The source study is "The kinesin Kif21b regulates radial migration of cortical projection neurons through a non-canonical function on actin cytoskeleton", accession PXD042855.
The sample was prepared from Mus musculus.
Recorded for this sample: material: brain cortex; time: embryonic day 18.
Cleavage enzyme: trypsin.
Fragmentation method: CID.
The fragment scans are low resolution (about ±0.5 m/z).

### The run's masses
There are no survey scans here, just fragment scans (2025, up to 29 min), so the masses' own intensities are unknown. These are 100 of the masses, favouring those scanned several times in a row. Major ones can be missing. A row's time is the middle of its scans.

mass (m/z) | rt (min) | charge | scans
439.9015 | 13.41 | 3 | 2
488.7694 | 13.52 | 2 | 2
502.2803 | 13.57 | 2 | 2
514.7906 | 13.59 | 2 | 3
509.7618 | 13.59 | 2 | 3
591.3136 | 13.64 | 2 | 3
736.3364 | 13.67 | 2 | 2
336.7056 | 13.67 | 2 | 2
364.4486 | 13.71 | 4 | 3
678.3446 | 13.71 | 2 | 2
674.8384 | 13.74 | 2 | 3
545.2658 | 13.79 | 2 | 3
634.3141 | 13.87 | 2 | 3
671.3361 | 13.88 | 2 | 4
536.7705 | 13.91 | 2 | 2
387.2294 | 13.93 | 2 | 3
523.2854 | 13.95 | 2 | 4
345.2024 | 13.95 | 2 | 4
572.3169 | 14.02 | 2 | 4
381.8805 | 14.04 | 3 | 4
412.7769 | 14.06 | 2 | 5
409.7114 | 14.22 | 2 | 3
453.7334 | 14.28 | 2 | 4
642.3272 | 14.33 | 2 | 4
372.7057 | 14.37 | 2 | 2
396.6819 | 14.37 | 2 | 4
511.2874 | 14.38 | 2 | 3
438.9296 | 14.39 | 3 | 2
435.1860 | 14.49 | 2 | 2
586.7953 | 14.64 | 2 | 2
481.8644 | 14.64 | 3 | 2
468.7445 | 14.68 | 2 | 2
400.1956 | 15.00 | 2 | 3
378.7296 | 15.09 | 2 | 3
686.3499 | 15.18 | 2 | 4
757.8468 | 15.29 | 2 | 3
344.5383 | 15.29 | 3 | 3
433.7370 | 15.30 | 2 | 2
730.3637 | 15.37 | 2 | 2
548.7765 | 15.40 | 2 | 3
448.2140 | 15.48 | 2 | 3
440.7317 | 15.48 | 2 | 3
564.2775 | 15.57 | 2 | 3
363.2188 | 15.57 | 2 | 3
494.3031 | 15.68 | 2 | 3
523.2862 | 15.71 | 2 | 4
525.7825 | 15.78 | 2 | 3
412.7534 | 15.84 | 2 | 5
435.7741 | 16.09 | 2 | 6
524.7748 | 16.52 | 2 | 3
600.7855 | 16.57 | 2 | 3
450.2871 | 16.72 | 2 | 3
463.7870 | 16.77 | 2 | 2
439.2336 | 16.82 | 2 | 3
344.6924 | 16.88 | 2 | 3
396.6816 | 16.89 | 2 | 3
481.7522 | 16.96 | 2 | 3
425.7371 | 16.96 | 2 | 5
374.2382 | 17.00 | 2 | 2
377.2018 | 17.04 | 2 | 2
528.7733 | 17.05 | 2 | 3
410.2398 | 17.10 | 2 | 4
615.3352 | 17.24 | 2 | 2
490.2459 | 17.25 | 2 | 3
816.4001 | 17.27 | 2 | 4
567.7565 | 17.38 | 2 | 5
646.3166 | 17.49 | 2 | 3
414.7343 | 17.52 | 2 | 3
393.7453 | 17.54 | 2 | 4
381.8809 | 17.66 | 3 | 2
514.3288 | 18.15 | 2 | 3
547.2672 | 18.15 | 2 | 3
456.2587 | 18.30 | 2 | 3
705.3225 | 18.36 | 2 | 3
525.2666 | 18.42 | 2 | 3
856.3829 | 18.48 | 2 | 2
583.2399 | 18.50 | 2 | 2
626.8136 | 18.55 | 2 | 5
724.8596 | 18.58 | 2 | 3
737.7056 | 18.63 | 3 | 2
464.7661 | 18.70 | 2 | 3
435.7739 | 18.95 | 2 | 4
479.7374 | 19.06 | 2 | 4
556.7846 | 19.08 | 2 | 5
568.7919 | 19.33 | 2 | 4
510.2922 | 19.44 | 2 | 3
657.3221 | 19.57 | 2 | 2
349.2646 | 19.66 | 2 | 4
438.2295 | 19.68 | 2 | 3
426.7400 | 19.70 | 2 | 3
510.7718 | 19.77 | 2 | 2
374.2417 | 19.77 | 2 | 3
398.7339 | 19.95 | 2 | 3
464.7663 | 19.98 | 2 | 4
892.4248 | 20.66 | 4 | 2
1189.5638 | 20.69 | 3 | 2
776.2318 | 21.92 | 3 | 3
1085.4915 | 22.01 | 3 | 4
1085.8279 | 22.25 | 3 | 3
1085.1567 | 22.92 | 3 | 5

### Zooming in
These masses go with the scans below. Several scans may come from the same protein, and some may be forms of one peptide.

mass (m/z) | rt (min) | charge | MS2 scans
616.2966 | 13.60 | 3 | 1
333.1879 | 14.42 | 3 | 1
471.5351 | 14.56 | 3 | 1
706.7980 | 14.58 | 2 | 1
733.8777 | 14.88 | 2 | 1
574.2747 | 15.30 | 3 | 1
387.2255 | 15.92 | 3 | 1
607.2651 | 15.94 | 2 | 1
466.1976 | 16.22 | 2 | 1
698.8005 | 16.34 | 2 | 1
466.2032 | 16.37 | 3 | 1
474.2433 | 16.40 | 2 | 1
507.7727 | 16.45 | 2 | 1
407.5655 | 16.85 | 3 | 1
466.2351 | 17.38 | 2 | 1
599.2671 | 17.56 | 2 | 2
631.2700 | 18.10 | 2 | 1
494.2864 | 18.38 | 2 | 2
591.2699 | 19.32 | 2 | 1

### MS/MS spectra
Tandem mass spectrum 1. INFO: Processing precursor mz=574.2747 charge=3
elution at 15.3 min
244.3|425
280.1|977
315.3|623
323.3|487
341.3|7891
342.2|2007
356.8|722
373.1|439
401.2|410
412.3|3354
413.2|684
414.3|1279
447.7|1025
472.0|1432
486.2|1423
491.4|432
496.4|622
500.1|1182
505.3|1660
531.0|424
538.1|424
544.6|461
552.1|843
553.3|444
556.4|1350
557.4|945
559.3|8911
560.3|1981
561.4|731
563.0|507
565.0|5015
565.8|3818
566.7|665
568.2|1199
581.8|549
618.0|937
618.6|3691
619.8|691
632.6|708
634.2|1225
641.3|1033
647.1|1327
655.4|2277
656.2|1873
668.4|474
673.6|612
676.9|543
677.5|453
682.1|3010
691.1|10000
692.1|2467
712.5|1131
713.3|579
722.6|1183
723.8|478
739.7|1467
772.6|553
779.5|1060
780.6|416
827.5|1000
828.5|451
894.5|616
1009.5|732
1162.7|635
Peptide candidates: {"IKDEPEDDGYFAPPK": "very strong"}
Source protein: DNA topoisomerase 1 (Top1, Q04750)
Labelled peaks: 244.3 (y2), 280.1 (y5^2), 323.3 (y3-18), 341.3 (y3), 356.8 (b6^2), 412.3 (y4), 413.2 (y4 iso1), 414.3 (b7^2), 447.7 (y8^2), 472.0 (b8^2), 486.2 (b4), 500.1 (b9^2), 505.3 (y9^2), 559.3 (y5), 560.3 (y5 iso1), 581.8 (b10^2), 618.6 (y11^2), 655.4 (b11^2), 691.1 (b12^2), 712.5 (b6), 713.3 (b6 iso1), 722.6 (y6), 739.7 (b13^2), 779.5 (y7), 780.6 (y7 iso1), 827.5 (b7), 828.5 (b7 iso1), 894.5 (y8), 1009.5 (y9)

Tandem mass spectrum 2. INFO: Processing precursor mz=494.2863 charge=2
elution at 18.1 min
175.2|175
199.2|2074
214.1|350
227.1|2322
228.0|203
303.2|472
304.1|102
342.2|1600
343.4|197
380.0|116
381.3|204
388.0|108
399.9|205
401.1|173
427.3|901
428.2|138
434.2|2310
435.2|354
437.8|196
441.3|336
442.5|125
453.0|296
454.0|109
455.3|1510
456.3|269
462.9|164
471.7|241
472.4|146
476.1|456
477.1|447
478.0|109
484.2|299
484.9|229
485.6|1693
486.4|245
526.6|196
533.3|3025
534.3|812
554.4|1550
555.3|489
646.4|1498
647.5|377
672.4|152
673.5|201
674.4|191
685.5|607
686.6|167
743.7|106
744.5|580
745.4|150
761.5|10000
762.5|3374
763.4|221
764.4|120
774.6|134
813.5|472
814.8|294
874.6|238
Peptide candidates: {"IIDIVMQR": "very strong"}
Source protein: Kinesin-like protein KIF21B (Kif21b, Q9QXL1)
Labelled peaks: 199.2 (a2), 227.1 (b2), 303.2 (y2), 342.2 (b3), 381.3 (y6^2), 427.3 (a4), 434.2 (y3), 435.2 (y3 iso1), 455.3 (b4), 456.3 (b4 iso1), 533.3 (y4), 534.3 (y4 iso1), 554.4 (b5), 555.3 (b5 iso1), 646.4 (y5), 647.5 (y5 iso1), 685.5 (b6), 686.6 (b6 iso1), 761.5 (y6), 762.5 (y6 iso1), 813.5 (b7)

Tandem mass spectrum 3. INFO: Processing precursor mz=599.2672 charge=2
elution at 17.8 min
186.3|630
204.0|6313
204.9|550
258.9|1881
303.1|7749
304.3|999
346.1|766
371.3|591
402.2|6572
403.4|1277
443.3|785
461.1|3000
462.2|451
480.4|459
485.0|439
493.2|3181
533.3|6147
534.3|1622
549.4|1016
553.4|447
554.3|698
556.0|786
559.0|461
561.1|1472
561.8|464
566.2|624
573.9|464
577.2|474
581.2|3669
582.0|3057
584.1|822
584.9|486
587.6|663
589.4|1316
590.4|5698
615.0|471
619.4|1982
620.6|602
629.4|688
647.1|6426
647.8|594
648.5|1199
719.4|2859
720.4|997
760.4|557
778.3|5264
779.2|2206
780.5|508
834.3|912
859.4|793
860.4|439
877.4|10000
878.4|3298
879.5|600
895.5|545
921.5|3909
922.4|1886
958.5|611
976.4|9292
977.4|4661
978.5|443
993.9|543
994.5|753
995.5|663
Peptide candidates: {"EM(ox)SDWMVVGK": "very strong"}
Source protein: Cap-specific mRNA (nucleoside-2'-O-)-methyltransferase 1 (Cmtr1, Q9DBC3)
Labelled peaks: 204.0 (y2), 303.1 (y3), 346.1 (b3-18), 402.2 (y4), 403.4 (y4 iso1), 461.1 (b4-18 or y8^2), 533.3 (y5), 534.3 (y5 iso1), 590.4 (prec-18^2), 719.4 (y6), 720.4 (y6 iso1), 778.3 (b6-18), 779.2 (b6-18 iso1), 834.3 (y7), 921.5 (y8), 922.4 (y8 iso1), 976.4 (b8-18), 977.4 (b8-18 iso1), 994.5 (b8)

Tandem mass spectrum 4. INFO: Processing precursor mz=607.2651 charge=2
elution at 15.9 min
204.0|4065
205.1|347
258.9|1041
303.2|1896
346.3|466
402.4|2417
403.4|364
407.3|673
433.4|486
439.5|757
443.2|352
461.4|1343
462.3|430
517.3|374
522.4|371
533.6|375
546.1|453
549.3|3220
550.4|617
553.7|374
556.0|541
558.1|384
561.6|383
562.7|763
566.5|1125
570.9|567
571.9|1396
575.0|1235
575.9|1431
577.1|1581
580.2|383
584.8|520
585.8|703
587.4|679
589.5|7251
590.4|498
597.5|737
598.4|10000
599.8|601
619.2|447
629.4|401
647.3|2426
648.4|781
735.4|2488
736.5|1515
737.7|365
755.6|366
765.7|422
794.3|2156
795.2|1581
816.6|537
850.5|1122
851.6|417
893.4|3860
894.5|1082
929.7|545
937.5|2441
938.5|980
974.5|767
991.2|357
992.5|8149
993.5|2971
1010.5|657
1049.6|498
Against scan 3, the neutral mass is about 16.00 Da heavier. The peaks in common include that scan's y2, y3 and y4. Moved by the same mass: that scan's b8 to 1010.5, y5 to 549.3, y6 to 735.4, y7 to 850.5, y8 to 937.5.
Peptide candidates: {"EM(ox)SDWM(ox)VVGK": "very strong"}
Source protein: Cap-specific mRNA (nucleoside-2'-O-)-methyltransferase 1 (Cmtr1, Q9DBC3)
Labelled peaks: 204.0 (y2), 303.2 (y3), 346.3 (b3-18), 402.4 (y4), 403.4 (y4 iso1), 549.3 (y5), 550.4 (y5 iso1), 598.4 (prec-18^2), 647.3 (b5-18), 648.4 (b5-18 iso1), 735.4 (y6), 736.5 (y6 iso1), 794.3 (b6-18), 850.5 (y7), 851.6 (y7 iso1), 893.4 (b7-18), 894.5 (b7-18 iso1), 937.5 (y8), 938.5 (y8 iso1), 992.5 (b8-18), 993.5 (b8-18 iso1), 1010.5 (b8)

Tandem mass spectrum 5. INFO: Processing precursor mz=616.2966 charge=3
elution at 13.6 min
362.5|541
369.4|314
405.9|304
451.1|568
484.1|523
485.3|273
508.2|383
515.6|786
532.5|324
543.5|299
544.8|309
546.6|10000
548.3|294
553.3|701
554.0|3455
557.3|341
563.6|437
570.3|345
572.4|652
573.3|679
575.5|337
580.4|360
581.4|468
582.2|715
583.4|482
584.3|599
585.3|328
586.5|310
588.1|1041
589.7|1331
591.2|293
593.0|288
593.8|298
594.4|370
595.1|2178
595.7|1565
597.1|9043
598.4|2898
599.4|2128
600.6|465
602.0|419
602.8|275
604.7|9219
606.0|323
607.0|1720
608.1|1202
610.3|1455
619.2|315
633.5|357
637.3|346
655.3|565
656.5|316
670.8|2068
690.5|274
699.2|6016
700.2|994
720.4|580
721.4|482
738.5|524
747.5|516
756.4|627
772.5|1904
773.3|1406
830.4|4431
Peptide candidates: {"STDM(ox)GFTPPSSPPTRPR": "strong"}
Source protein: Kinesin-like protein KIF21B (Kif21b, Q9QXL1)
Labelled peaks: 451.1 (b4), 508.2 (b5), 546.6 (y10^2), 554.0 (b11-18^2 or y15^3), 597.1 (y11^2), 610.3 (prec-18^3), 655.3 (b6), 670.8 (y12^2), 699.2 (y13^2), 756.4 (b7), 772.5 (y14^2)

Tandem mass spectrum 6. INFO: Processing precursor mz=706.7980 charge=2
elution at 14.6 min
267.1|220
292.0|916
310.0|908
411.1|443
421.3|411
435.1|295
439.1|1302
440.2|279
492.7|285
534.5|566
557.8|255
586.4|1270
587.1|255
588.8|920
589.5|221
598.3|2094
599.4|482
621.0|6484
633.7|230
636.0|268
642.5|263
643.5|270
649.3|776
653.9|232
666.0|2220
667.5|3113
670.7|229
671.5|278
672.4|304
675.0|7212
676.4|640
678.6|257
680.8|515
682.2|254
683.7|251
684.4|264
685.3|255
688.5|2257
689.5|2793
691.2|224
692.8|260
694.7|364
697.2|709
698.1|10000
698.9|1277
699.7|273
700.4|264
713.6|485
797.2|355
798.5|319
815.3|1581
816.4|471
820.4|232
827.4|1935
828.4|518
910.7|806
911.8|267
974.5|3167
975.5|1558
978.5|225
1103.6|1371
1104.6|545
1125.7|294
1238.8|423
Peptide candidates: {"GDHEFNDYM(ox)IR": "very strong"}
Source protein: Cap-specific mRNA (nucleoside-2'-O-)-methyltransferase 1 (Cmtr1, Q9DBC3)
Labelled peaks: 292.0 (b3-18), 310.0 (b3), 411.1 (a4), 421.3 (b4-18), 435.1 (y3), 439.1 (b4), 440.2 (b4 iso1), 586.4 (b5), 598.3 (y4), 599.4 (y4 iso1), 621.0 (y9^2), 682.2 (b6-18), 698.1 (prec-18^2), 700.4 (b6), 797.2 (b7-18), 815.3 (b7), 816.4 (b7 iso1), 827.4 (y6), 828.4 (y6 iso1), 974.5 (y7), 975.5 (y7 iso1), 978.5 (b8), 1103.6 (y8), 1104.6 (y8 iso1)

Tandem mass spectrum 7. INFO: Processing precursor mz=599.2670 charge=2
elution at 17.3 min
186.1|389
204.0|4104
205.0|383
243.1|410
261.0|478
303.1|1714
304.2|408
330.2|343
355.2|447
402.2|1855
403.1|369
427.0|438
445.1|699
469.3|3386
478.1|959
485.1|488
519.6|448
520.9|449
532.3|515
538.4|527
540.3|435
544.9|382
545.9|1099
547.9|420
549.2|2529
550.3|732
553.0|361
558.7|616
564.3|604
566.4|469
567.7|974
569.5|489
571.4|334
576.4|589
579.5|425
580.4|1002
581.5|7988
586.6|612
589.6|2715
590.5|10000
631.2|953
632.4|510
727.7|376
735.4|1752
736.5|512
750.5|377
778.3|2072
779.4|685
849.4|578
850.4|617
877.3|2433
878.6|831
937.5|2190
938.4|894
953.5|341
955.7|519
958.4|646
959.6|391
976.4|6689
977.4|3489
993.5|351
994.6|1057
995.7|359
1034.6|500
Same precursor as scan 3. A modification may sit on another residue here, which would move the fragments between the two sites. Recurring here: scan 3's b8, y2, y3 and y4.
Peptide candidates: {"EMSDWM(ox)VVGK": "very strong"}
Source protein: Cap-specific mRNA (nucleoside-2'-O-)-methyltransferase 1 (Cmtr1, Q9DBC3)
Labelled peaks: 186.1 (y2-18), 204.0 (y2), 243.1 (b2-18), 261.0 (b2), 303.1 (y3), 330.2 (b3-18), 402.2 (y4), 403.1 (y4 iso1), 445.1 (b4-18), 469.3 (y8^2), 532.3 (y5-17), 549.2 (y5), 550.3 (y5 iso1), 590.5 (prec-18^2), 631.2 (b5-18), 632.4 (b5-18 iso1), 735.4 (y6), 736.5 (y6 iso1), 778.3 (b6-18), 779.4 (b6-18 iso1), 850.4 (y7), 877.3 (b7-18), 937.5 (y8), 938.4 (y8 iso1), 976.4 (b8-18), 977.4 (b8-18 iso1), 994.6 (b8), 995.7 (b8 iso1)

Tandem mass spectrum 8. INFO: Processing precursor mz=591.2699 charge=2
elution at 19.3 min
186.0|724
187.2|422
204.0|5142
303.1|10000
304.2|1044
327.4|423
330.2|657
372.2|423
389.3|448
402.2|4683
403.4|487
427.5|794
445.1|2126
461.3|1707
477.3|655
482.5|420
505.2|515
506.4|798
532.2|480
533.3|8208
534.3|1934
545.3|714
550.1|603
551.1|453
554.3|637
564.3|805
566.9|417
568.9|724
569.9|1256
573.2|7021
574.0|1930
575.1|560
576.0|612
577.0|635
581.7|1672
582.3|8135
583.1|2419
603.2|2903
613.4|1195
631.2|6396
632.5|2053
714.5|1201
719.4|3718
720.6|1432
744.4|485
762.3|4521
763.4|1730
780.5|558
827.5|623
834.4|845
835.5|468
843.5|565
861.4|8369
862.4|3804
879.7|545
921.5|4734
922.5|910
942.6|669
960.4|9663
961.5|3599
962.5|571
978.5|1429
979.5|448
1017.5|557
Compared with scan 7, the neutral mass is about 15.99 Da lighter. Recurring here: that scan's y2, y3 and y4. Moved by the same mass: scan 7's b8 to 978.5, y5 to 533.3, y6 to 719.4, y7 to 834.4, y8 to 921.5.
Peptide candidates: {"EMSDWMVVGK": "very strong"}
Source protein: Cap-specific mRNA (nucleoside-2'-O-)-methyltransferase 1 (Cmtr1, Q9DBC3)
Labelled peaks: 204.0 (y2), 303.1 (y3), 330.2 (b3-18), 402.2 (y4), 403.4 (y4 iso1), 445.1 (b4-18), 461.3 (y8^2), 533.3 (y5), 534.3 (y5 iso1), 582.3 (prec-18^2), 631.2 (b5-18), 719.4 (y6), 720.6 (y6 iso1), 762.3 (b6-18), 763.4 (b6-18 iso1), 834.4 (y7), 835.5 (y7 iso1), 861.4 (b7-18), 862.4 (b7-18 iso1), 921.5 (y8), 922.5 (y8 iso1), 960.4 (b8-18), 961.5 (b8-18 iso1), 978.5 (b8), 979.5 (b8 iso1), 1017.5 (b9-18)

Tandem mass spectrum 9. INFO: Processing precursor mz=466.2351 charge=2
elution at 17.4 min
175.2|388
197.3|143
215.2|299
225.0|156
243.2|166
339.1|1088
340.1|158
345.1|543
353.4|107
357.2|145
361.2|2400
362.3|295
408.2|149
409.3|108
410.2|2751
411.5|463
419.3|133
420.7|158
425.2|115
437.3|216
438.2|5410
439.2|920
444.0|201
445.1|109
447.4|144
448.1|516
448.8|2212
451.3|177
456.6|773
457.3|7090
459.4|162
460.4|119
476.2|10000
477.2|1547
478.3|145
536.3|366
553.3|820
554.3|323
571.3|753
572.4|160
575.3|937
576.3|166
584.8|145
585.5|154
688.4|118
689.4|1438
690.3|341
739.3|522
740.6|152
Peptide candidates: {"ELNVDWR": "very strong"}
Source protein: Cap-specific mRNA (nucleoside-2'-O-)-methyltransferase 1 (Cmtr1, Q9DBC3)
Labelled peaks: 175.2 (y1), 215.2 (a2), 339.1 (b3-18), 345.1 (y5^2), 361.2 (y2), 362.3 (y2 iso1), 438.2 (b4-18), 439.2 (b4-18 iso1), 457.3 (prec-18^2), 476.2 (y3), 477.2 (y3 iso1), 553.3 (b5-18), 571.3 (b5), 572.4 (b5 iso1), 575.3 (y4), 576.3 (y4 iso1), 689.4 (y5), 690.3 (y5 iso1), 739.3 (b6-18)

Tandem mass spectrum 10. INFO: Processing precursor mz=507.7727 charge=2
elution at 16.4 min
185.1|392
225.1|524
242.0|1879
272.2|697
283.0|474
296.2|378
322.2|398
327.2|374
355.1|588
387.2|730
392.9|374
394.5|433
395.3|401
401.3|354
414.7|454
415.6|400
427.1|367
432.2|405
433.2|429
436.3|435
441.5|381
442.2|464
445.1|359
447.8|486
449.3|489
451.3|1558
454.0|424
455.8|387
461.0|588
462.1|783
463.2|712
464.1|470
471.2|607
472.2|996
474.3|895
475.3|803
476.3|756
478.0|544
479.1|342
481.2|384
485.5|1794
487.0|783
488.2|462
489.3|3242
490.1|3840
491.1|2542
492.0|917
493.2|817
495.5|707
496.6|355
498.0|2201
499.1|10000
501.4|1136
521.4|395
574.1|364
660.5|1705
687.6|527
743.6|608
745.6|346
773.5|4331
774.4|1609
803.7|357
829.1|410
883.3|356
Peptide candidates: {"LQIC(cam)VEPR": "strong"}
Source protein: Mucosa-associated lymphoid tissue lymphoma translocation protein 1 homolog (Malt1, Q2TBA3)
Labelled peaks: 225.1 (b2-17), 242.0 (b2), 272.2 (y2), 327.2 (a3), 355.1 (b3), 401.3 (y3), 451.3 (y7^2), 499.1 (prec-18^2), 660.5 (y5), 743.6 (b6), 773.5 (y6), 774.4 (y6 iso1)

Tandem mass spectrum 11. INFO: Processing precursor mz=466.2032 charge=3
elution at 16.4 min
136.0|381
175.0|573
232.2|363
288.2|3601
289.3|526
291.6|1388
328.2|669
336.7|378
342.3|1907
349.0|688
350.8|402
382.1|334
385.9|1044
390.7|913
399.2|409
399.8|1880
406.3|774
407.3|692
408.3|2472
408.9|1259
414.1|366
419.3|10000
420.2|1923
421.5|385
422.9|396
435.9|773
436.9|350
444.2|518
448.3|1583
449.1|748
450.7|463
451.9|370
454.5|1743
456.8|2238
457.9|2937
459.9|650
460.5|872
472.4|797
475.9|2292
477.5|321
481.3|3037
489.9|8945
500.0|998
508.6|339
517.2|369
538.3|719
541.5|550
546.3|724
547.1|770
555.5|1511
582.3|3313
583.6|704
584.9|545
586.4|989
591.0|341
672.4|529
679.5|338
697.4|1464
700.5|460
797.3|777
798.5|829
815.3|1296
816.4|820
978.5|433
Against scan 6, the neutral mass is about 15.99 Da lighter. The peaks in common include scan 6's b5, b7 and b8. Moved by the same mass: that scan's y3 to 419.3, y4 to 582.3.
Peptide candidates: {"GDHEFNDYMIR": "very strong"}
Source protein: Cap-specific mRNA (nucleoside-2'-O-)-methyltransferase 1 (Cmtr1, Q9DBC3)
Labelled peaks: 288.2 (y2), 291.6 (y4^2), 350.8 (b6^2), 406.3 (y6^2), 408.3 (b7^2), 419.3 (y3), 420.2 (y3 iso1), 460.5 (prec-18^3), 489.9 (b8^2), 555.5 (b9^2), 582.3 (y4), 586.4 (b5), 697.4 (y5), 797.3 (b7-18), 815.3 (b7), 816.4 (b7 iso1), 978.5 (b8)

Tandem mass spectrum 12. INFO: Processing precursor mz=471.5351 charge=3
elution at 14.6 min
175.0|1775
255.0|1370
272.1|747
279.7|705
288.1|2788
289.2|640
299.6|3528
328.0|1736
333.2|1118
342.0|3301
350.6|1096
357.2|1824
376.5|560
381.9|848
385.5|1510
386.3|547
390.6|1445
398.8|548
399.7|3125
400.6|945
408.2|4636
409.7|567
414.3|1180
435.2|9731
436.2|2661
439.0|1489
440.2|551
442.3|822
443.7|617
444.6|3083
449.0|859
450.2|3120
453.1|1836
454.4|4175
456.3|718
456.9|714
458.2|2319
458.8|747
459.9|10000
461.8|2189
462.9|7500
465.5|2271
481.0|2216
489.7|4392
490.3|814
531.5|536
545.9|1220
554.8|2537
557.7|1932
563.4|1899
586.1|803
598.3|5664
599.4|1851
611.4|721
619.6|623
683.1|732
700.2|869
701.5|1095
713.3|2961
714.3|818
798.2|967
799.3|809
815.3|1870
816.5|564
Same neutral mass as scan 6, in a different charge state and at about the same time. Recurring here: scan 6's b5, b6, b7, y3 and y4.
Peptide candidates: {"GDHEFNDYM(ox)IR": "very strong"}
Source protein: Cap-specific mRNA (nucleoside-2'-O-)-methyltransferase 1 (Cmtr1, Q9DBC3)
Labelled peaks: 175.0 (y1), 288.1 (y2), 299.6 (y4^2), 350.6 (b6^2), 357.2 (y5^2), 408.2 (b7^2), 414.3 (y6^2 or y9^3), 435.2 (y3), 436.2 (y3 iso1), 465.5 (prec-18^3), 489.7 (b8^2), 563.4 (b9^2), 586.1 (b5), 598.3 (y4), 599.4 (y4 iso1), 619.6 (b10^2), 700.2 (b6), 713.3 (y5), 714.3 (y5 iso1), 815.3 (b7)

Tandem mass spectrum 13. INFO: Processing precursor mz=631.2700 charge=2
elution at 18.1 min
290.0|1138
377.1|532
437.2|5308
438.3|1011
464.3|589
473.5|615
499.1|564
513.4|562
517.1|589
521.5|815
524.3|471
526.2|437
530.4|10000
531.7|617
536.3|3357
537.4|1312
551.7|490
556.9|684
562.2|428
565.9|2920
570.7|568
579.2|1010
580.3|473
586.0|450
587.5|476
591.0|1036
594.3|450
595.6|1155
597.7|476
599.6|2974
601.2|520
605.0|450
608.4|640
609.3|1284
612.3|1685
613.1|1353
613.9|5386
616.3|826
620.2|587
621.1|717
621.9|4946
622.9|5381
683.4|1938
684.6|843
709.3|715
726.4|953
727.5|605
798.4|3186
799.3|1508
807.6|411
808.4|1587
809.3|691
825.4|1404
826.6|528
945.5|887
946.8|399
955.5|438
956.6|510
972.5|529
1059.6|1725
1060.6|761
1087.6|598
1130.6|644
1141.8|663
Peptide candidates: {"MANM(ox)DFVFDR": "very strong"}
Source protein: Cap-specific mRNA (nucleoside-2'-O-)-methyltransferase 1 (Cmtr1, Q9DBC3)
Labelled peaks: 290.0 (y2), 437.2 (y3), 438.3 (y3 iso1), 464.3 (b4), 521.5 (y8-18^2), 530.4 (y8^2), 536.3 (y4), 537.4 (y4 iso1), 562.2 (b5-17), 565.9 (y9^2), 579.2 (b5), 580.3 (b5 iso1), 621.9 (prec-18^2), 683.4 (y5), 684.6 (y5 iso1), 709.3 (b6-17), 726.4 (b6), 798.4 (y6), 799.3 (y6 iso1), 808.4 (b7-17), 809.3 (b7-17 iso1), 825.4 (b7), 945.5 (y7), 955.5 (b8-17), 972.5 (b8), 1059.6 (y8), 1060.6 (y8 iso1), 1087.6 (b9), 1130.6 (y9)

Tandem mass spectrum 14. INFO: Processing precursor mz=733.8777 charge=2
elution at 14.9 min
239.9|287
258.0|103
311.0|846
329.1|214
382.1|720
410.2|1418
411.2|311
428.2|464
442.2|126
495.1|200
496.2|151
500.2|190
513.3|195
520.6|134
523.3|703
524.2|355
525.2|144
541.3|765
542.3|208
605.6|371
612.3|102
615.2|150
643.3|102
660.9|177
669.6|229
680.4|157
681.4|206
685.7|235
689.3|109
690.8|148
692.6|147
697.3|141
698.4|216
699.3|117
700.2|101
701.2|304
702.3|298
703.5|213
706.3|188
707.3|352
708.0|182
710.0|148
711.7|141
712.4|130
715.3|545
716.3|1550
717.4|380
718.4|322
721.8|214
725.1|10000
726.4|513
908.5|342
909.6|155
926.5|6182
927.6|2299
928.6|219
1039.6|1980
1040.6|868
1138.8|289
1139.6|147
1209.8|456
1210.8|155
Peptide candidates: {"EQAVIPLTDSEHK": "very strong"}
Source protein: OTU domain-containing protein 7B (Otud7b, B2RUR8) (or a close relative)
Labelled peaks: 329.1 (b3), 410.2 (b4-18), 428.2 (b4), 523.3 (b5-18), 541.3 (b5), 542.3 (b5 iso1), 605.6 (y11^2), 669.6 (y12^2), 698.4 (y6-18), 699.3 (y6-18 iso1), 716.3 (y6), 717.4 (y6 iso1), 725.1 (prec-18^2), 908.5 (y8-18), 926.5 (y8), 927.6 (y8 iso1), 1039.6 (y9), 1040.6 (y9 iso1), 1138.8 (y10), 1139.6 (y10 iso1), 1209.8 (y11), 1210.8 (y11 iso1)

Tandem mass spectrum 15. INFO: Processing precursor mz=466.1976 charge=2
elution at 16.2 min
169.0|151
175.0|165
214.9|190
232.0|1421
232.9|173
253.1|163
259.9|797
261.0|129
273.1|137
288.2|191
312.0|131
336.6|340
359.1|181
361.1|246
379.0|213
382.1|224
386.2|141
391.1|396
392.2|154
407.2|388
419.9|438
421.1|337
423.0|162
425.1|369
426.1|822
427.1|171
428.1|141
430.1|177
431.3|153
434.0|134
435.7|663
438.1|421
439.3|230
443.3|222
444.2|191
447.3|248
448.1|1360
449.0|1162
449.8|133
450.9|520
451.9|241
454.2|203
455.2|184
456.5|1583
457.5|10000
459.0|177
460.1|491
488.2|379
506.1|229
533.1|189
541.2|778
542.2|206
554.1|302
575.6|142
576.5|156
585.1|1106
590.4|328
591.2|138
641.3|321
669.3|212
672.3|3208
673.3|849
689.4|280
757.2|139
Peptide candidates: {"C(cam)VMDNHR": "very strong"}
Source protein: DNA topoisomerase 1 (Top1, Q04750)
Labelled peaks: 232.0 (a2), 259.9 (b2), 336.6 (y5^2), 391.1 (b3), 426.1 (y3), 427.1 (y3 iso1), 457.5 (prec-18^2), 506.1 (b4), 541.2 (y4), 542.2 (y4 iso1), 672.3 (y5), 673.3 (y5 iso1)

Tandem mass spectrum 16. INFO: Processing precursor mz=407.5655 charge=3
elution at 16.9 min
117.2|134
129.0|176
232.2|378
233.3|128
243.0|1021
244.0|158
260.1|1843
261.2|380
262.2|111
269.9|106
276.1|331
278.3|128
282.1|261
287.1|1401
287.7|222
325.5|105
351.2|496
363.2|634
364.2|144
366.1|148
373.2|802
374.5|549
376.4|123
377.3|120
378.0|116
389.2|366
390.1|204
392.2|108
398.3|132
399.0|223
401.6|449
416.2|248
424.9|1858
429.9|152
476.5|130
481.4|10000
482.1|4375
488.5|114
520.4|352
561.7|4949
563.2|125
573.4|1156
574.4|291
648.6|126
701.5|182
Peptide candidates: {"VC(cam)LFKPITSR": "very strong"}
Source protein: Cap-specific mRNA (nucleoside-2'-O-)-methyltransferase 1 (Cmtr1, Q9DBC3)
Labelled peaks: 232.2 (a2), 260.1 (b2), 287.1 (y5^2), 351.2 (y6^2), 363.2 (y3), 364.2 (y3 iso1), 373.2 (b3 or b6^2), 401.6 (prec-18^3), 424.9 (y7^2), 481.4 (y8^2), 520.4 (b4), 561.7 (y9^2), 573.4 (y5), 574.4 (y5 iso1), 701.5 (y6)

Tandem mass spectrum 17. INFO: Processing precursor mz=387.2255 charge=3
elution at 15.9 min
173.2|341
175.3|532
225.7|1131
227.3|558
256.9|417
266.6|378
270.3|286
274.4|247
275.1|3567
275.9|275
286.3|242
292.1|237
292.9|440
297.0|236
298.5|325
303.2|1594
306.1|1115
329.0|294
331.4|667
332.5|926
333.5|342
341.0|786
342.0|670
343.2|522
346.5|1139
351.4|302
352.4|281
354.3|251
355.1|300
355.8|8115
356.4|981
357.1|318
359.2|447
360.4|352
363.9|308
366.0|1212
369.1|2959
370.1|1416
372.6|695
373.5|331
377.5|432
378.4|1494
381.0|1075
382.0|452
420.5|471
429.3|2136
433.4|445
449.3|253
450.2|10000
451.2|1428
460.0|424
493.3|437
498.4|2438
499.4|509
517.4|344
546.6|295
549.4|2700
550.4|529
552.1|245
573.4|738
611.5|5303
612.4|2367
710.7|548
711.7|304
Peptide candidates: {"RIIDIVM(ox)QR": "very strong"}
Source protein: Kinesin-like protein KIF21B (Kif21b, Q9QXL1)
Labelled peaks: 225.7 (y3^2), 275.1 (y4^2), 303.2 (y2), 306.1 (b5^2), 355.8 (b6^2), 429.3 (b7^2), 450.2 (y3), 451.2 (y3 iso1), 498.4 (b4), 499.4 (b4 iso1), 549.4 (y4), 550.4 (y4 iso1), 611.5 (b5), 612.4 (b5 iso1)

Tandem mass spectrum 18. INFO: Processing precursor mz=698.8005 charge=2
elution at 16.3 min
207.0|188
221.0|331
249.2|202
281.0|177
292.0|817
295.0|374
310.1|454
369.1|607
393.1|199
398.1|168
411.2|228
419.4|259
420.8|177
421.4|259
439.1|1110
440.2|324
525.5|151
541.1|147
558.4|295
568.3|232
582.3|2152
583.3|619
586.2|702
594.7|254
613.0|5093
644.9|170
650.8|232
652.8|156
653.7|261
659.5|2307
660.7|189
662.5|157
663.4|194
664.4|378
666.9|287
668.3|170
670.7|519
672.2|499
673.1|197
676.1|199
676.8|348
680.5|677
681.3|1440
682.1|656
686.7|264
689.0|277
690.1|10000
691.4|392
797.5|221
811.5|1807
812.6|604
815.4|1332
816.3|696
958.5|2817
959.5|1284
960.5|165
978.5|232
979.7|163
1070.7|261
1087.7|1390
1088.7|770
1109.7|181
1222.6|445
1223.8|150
The same neutral mass as scan 11, in a different charge state and at about the same time. Shared peaks include scan 11's b5, b7, b8, y3 and y4.
Peptide candidates: {"GDHEFNDYMIR": "very strong"}
Source protein: Cap-specific mRNA (nucleoside-2'-O-)-methyltransferase 1 (Cmtr1, Q9DBC3)
Labelled peaks: 292.0 (b3-18), 310.1 (b3), 411.2 (a4), 419.4 (y3), 439.1 (b4), 440.2 (b4 iso1), 568.3 (b5-18), 582.3 (y4), 583.3 (y4 iso1), 586.2 (b5), 613.0 (y9^2), 680.5 (y5-17), 690.1 (prec-18^2), 797.5 (b7-18), 811.5 (y6), 812.6 (y6 iso1), 815.4 (b7), 816.3 (b7 iso1), 958.5 (y7), 959.5 (y7 iso1), 978.5 (b8), 979.7 (b8 iso1), 1070.7 (y8-17), 1087.7 (y8), 1088.7 (y8 iso1), 1222.6 (b10), 1223.8 (b10 iso1)

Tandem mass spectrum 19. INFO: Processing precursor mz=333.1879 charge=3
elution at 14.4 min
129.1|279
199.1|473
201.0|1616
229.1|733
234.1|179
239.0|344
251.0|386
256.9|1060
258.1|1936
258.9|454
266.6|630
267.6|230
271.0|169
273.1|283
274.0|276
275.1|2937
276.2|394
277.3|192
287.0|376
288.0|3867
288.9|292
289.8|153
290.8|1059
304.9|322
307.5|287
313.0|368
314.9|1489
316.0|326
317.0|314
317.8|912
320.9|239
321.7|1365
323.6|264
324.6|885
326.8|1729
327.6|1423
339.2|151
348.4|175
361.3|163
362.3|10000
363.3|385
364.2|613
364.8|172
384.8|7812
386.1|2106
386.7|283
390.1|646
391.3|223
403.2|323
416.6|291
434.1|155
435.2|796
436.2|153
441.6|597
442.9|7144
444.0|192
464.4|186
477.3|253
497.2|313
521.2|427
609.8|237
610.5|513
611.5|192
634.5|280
Peptide candidates: {"LIHIMDQK": "very strong"}
Source protein: ATP-dependent RNA helicase DDX42 (Ddx42, Q810A7)
Labelled peaks: 199.1 (a2), 258.1 (y2-17 or y6^3), 275.1 (y2), 317.8 (y5^2), 362.3 (b6^2), 364.2 (b3), 386.1 (y6^2), 390.1 (y3), 391.3 (y3 iso1), 442.9 (y7^2), 477.3 (b4), 521.2 (y4)

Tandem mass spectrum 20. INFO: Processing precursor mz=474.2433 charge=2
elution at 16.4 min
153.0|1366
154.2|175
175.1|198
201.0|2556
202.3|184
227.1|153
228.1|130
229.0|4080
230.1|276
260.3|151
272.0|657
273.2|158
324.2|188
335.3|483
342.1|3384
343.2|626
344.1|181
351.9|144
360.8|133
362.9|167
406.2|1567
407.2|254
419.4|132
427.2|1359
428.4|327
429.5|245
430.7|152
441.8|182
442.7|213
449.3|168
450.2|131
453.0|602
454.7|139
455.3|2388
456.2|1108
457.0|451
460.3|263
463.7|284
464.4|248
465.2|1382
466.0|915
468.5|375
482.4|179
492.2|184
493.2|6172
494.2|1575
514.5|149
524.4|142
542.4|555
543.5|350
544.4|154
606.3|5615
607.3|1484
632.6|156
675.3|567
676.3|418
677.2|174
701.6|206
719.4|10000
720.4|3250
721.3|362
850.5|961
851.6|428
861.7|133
Peptide candidates: {"PMLLSAC(cam)R": "very strong"}
Source protein: Kinesin-like protein KIF21B (Kif21b, Q9QXL1)
Labelled peaks: 201.0 (a2), 229.0 (b2), 335.3 (y2), 342.1 (b3), 406.2 (y3), 407.2 (y3 iso1), 427.2 (a4), 455.3 (b4), 465.2 (prec-18^2), 493.2 (y4), 494.2 (y4 iso1), 542.4 (b5), 606.3 (y5), 607.3 (y5 iso1), 719.4 (y6), 720.4 (y6 iso1), 850.5 (y7), 851.6 (y7 iso1)

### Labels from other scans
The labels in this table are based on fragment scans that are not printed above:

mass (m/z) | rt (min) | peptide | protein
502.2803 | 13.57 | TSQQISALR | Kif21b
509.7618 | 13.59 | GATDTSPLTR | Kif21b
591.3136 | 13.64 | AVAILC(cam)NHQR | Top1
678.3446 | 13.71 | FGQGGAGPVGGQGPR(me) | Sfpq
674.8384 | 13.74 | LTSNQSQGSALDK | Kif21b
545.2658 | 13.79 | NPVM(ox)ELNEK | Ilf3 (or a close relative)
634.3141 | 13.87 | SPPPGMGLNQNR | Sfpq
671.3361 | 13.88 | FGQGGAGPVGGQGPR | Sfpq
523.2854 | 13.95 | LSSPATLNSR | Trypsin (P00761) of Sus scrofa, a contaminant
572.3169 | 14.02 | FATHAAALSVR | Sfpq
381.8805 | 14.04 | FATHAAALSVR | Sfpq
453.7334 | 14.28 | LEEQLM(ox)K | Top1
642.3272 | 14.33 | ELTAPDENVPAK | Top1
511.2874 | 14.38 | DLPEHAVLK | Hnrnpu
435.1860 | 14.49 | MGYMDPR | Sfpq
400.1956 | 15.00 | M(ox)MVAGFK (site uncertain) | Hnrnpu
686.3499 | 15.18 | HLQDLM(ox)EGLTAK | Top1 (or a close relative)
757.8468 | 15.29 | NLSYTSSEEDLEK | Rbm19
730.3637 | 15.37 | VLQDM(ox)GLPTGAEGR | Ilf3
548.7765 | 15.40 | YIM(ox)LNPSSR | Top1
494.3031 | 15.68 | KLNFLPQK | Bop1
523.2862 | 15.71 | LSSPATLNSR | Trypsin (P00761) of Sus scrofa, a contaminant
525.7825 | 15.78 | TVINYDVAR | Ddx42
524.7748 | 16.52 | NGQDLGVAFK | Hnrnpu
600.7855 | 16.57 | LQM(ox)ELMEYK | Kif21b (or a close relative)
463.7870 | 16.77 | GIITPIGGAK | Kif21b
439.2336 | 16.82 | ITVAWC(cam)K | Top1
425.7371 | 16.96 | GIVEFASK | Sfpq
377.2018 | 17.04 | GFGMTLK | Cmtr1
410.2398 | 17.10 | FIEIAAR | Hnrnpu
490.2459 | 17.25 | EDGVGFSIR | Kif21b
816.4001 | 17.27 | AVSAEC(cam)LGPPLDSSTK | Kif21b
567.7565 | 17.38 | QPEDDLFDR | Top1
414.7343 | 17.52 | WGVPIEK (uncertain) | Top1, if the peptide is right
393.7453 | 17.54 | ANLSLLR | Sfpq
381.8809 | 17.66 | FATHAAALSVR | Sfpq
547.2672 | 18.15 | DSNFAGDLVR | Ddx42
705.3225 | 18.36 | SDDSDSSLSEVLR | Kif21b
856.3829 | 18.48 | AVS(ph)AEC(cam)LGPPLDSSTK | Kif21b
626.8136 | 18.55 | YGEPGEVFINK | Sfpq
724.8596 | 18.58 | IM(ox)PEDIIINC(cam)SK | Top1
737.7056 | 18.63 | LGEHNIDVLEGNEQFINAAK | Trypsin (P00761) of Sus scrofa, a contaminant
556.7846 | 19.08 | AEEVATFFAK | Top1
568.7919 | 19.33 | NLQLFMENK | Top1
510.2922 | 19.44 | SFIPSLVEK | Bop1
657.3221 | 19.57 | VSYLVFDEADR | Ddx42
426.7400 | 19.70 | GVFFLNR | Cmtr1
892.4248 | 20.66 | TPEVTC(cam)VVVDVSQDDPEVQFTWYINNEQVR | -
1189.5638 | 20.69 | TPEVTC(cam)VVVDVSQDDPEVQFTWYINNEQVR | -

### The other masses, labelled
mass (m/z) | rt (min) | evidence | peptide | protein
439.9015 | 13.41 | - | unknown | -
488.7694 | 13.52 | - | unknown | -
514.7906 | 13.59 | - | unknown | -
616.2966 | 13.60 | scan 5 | STDM(ox)GFTPPSSPPTRPR | Kif21b
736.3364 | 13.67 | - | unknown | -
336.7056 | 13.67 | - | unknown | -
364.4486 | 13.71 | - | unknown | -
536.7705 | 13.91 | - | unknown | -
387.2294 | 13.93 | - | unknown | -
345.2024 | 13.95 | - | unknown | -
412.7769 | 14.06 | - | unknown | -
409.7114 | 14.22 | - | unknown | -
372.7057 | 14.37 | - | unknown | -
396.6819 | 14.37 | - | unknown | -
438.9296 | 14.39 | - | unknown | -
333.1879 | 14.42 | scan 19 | LIHIMDQK | Ddx42
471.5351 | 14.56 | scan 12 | GDHEFNDYM(ox)IR | Cmtr1
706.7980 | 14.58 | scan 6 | GDHEFNDYM(ox)IR | Cmtr1
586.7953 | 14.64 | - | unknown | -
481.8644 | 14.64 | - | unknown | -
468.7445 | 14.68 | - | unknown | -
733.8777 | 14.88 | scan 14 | EQAVIPLTDSEHK | Otud7b (or a close relative)
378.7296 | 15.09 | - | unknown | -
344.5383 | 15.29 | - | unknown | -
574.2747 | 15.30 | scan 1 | IKDEPEDDGYFAPPK | Top1
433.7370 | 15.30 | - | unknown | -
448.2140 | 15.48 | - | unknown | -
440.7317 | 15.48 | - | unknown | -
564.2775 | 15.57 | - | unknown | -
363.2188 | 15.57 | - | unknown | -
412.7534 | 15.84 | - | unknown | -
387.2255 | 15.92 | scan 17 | RIIDIVM(ox)QR | Kif21b
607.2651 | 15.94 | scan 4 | EM(ox)SDWM(ox)VVGK | Cmtr1
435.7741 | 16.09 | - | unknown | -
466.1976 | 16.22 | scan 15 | C(cam)VMDNHR | Top1
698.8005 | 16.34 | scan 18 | GDHEFNDYMIR | Cmtr1
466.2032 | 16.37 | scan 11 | GDHEFNDYMIR | Cmtr1
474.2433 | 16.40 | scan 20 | PMLLSAC(cam)R | Kif21b
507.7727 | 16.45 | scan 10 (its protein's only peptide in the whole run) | LQIC(cam)VEPR | Malt1 (rests on one peptide)
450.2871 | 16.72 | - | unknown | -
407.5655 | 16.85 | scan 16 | VC(cam)LFKPITSR | Cmtr1
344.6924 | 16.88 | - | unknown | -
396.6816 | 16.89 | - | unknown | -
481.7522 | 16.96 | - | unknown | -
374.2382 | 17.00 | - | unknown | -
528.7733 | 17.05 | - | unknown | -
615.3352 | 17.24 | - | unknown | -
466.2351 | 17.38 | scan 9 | ELNVDWR | Cmtr1
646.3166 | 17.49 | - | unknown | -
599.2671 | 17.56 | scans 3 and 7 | EM(ox)SDWMVVGK | Cmtr1
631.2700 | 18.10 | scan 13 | MANM(ox)DFVFDR | Cmtr1
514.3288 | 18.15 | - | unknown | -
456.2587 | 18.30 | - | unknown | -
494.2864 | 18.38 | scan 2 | IIDIVMQR | Kif21b
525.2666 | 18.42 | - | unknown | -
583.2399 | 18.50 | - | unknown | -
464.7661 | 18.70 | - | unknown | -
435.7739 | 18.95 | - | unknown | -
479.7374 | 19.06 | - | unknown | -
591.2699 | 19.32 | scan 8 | EMSDWMVVGK | Cmtr1
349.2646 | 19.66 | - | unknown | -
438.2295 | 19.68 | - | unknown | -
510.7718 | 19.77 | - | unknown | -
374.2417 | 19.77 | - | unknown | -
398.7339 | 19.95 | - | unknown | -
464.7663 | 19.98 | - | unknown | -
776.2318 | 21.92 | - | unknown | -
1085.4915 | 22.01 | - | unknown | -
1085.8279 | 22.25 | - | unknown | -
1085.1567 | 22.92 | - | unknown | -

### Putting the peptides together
- Scans 1 and 15: 2 peptides of DNA topoisomerase 1 (Top1, Q04750). These scans cover residues 118-132 and 343-349 of its 767 residues.
- Scans 2, 5, 17 and 20: 4 peptides of Kinesin-like protein KIF21B (Kif21b, Q9QXL1). These scans cover residues 923-931, 1233-1249 and 1560-1567 of its 1668 residues.
- Scans 3, 4, 6, 7, 8, 9, 11, 12, 13, 16 and 18: 5 peptides of Cap-specific mRNA (nucleoside-2'-O-)-methyltransferase 1 (Cmtr1, Q9DBC3). These scans cover residues 137-143, 169-178, 239-248, 426-435 and 487-497 of its 837 residues.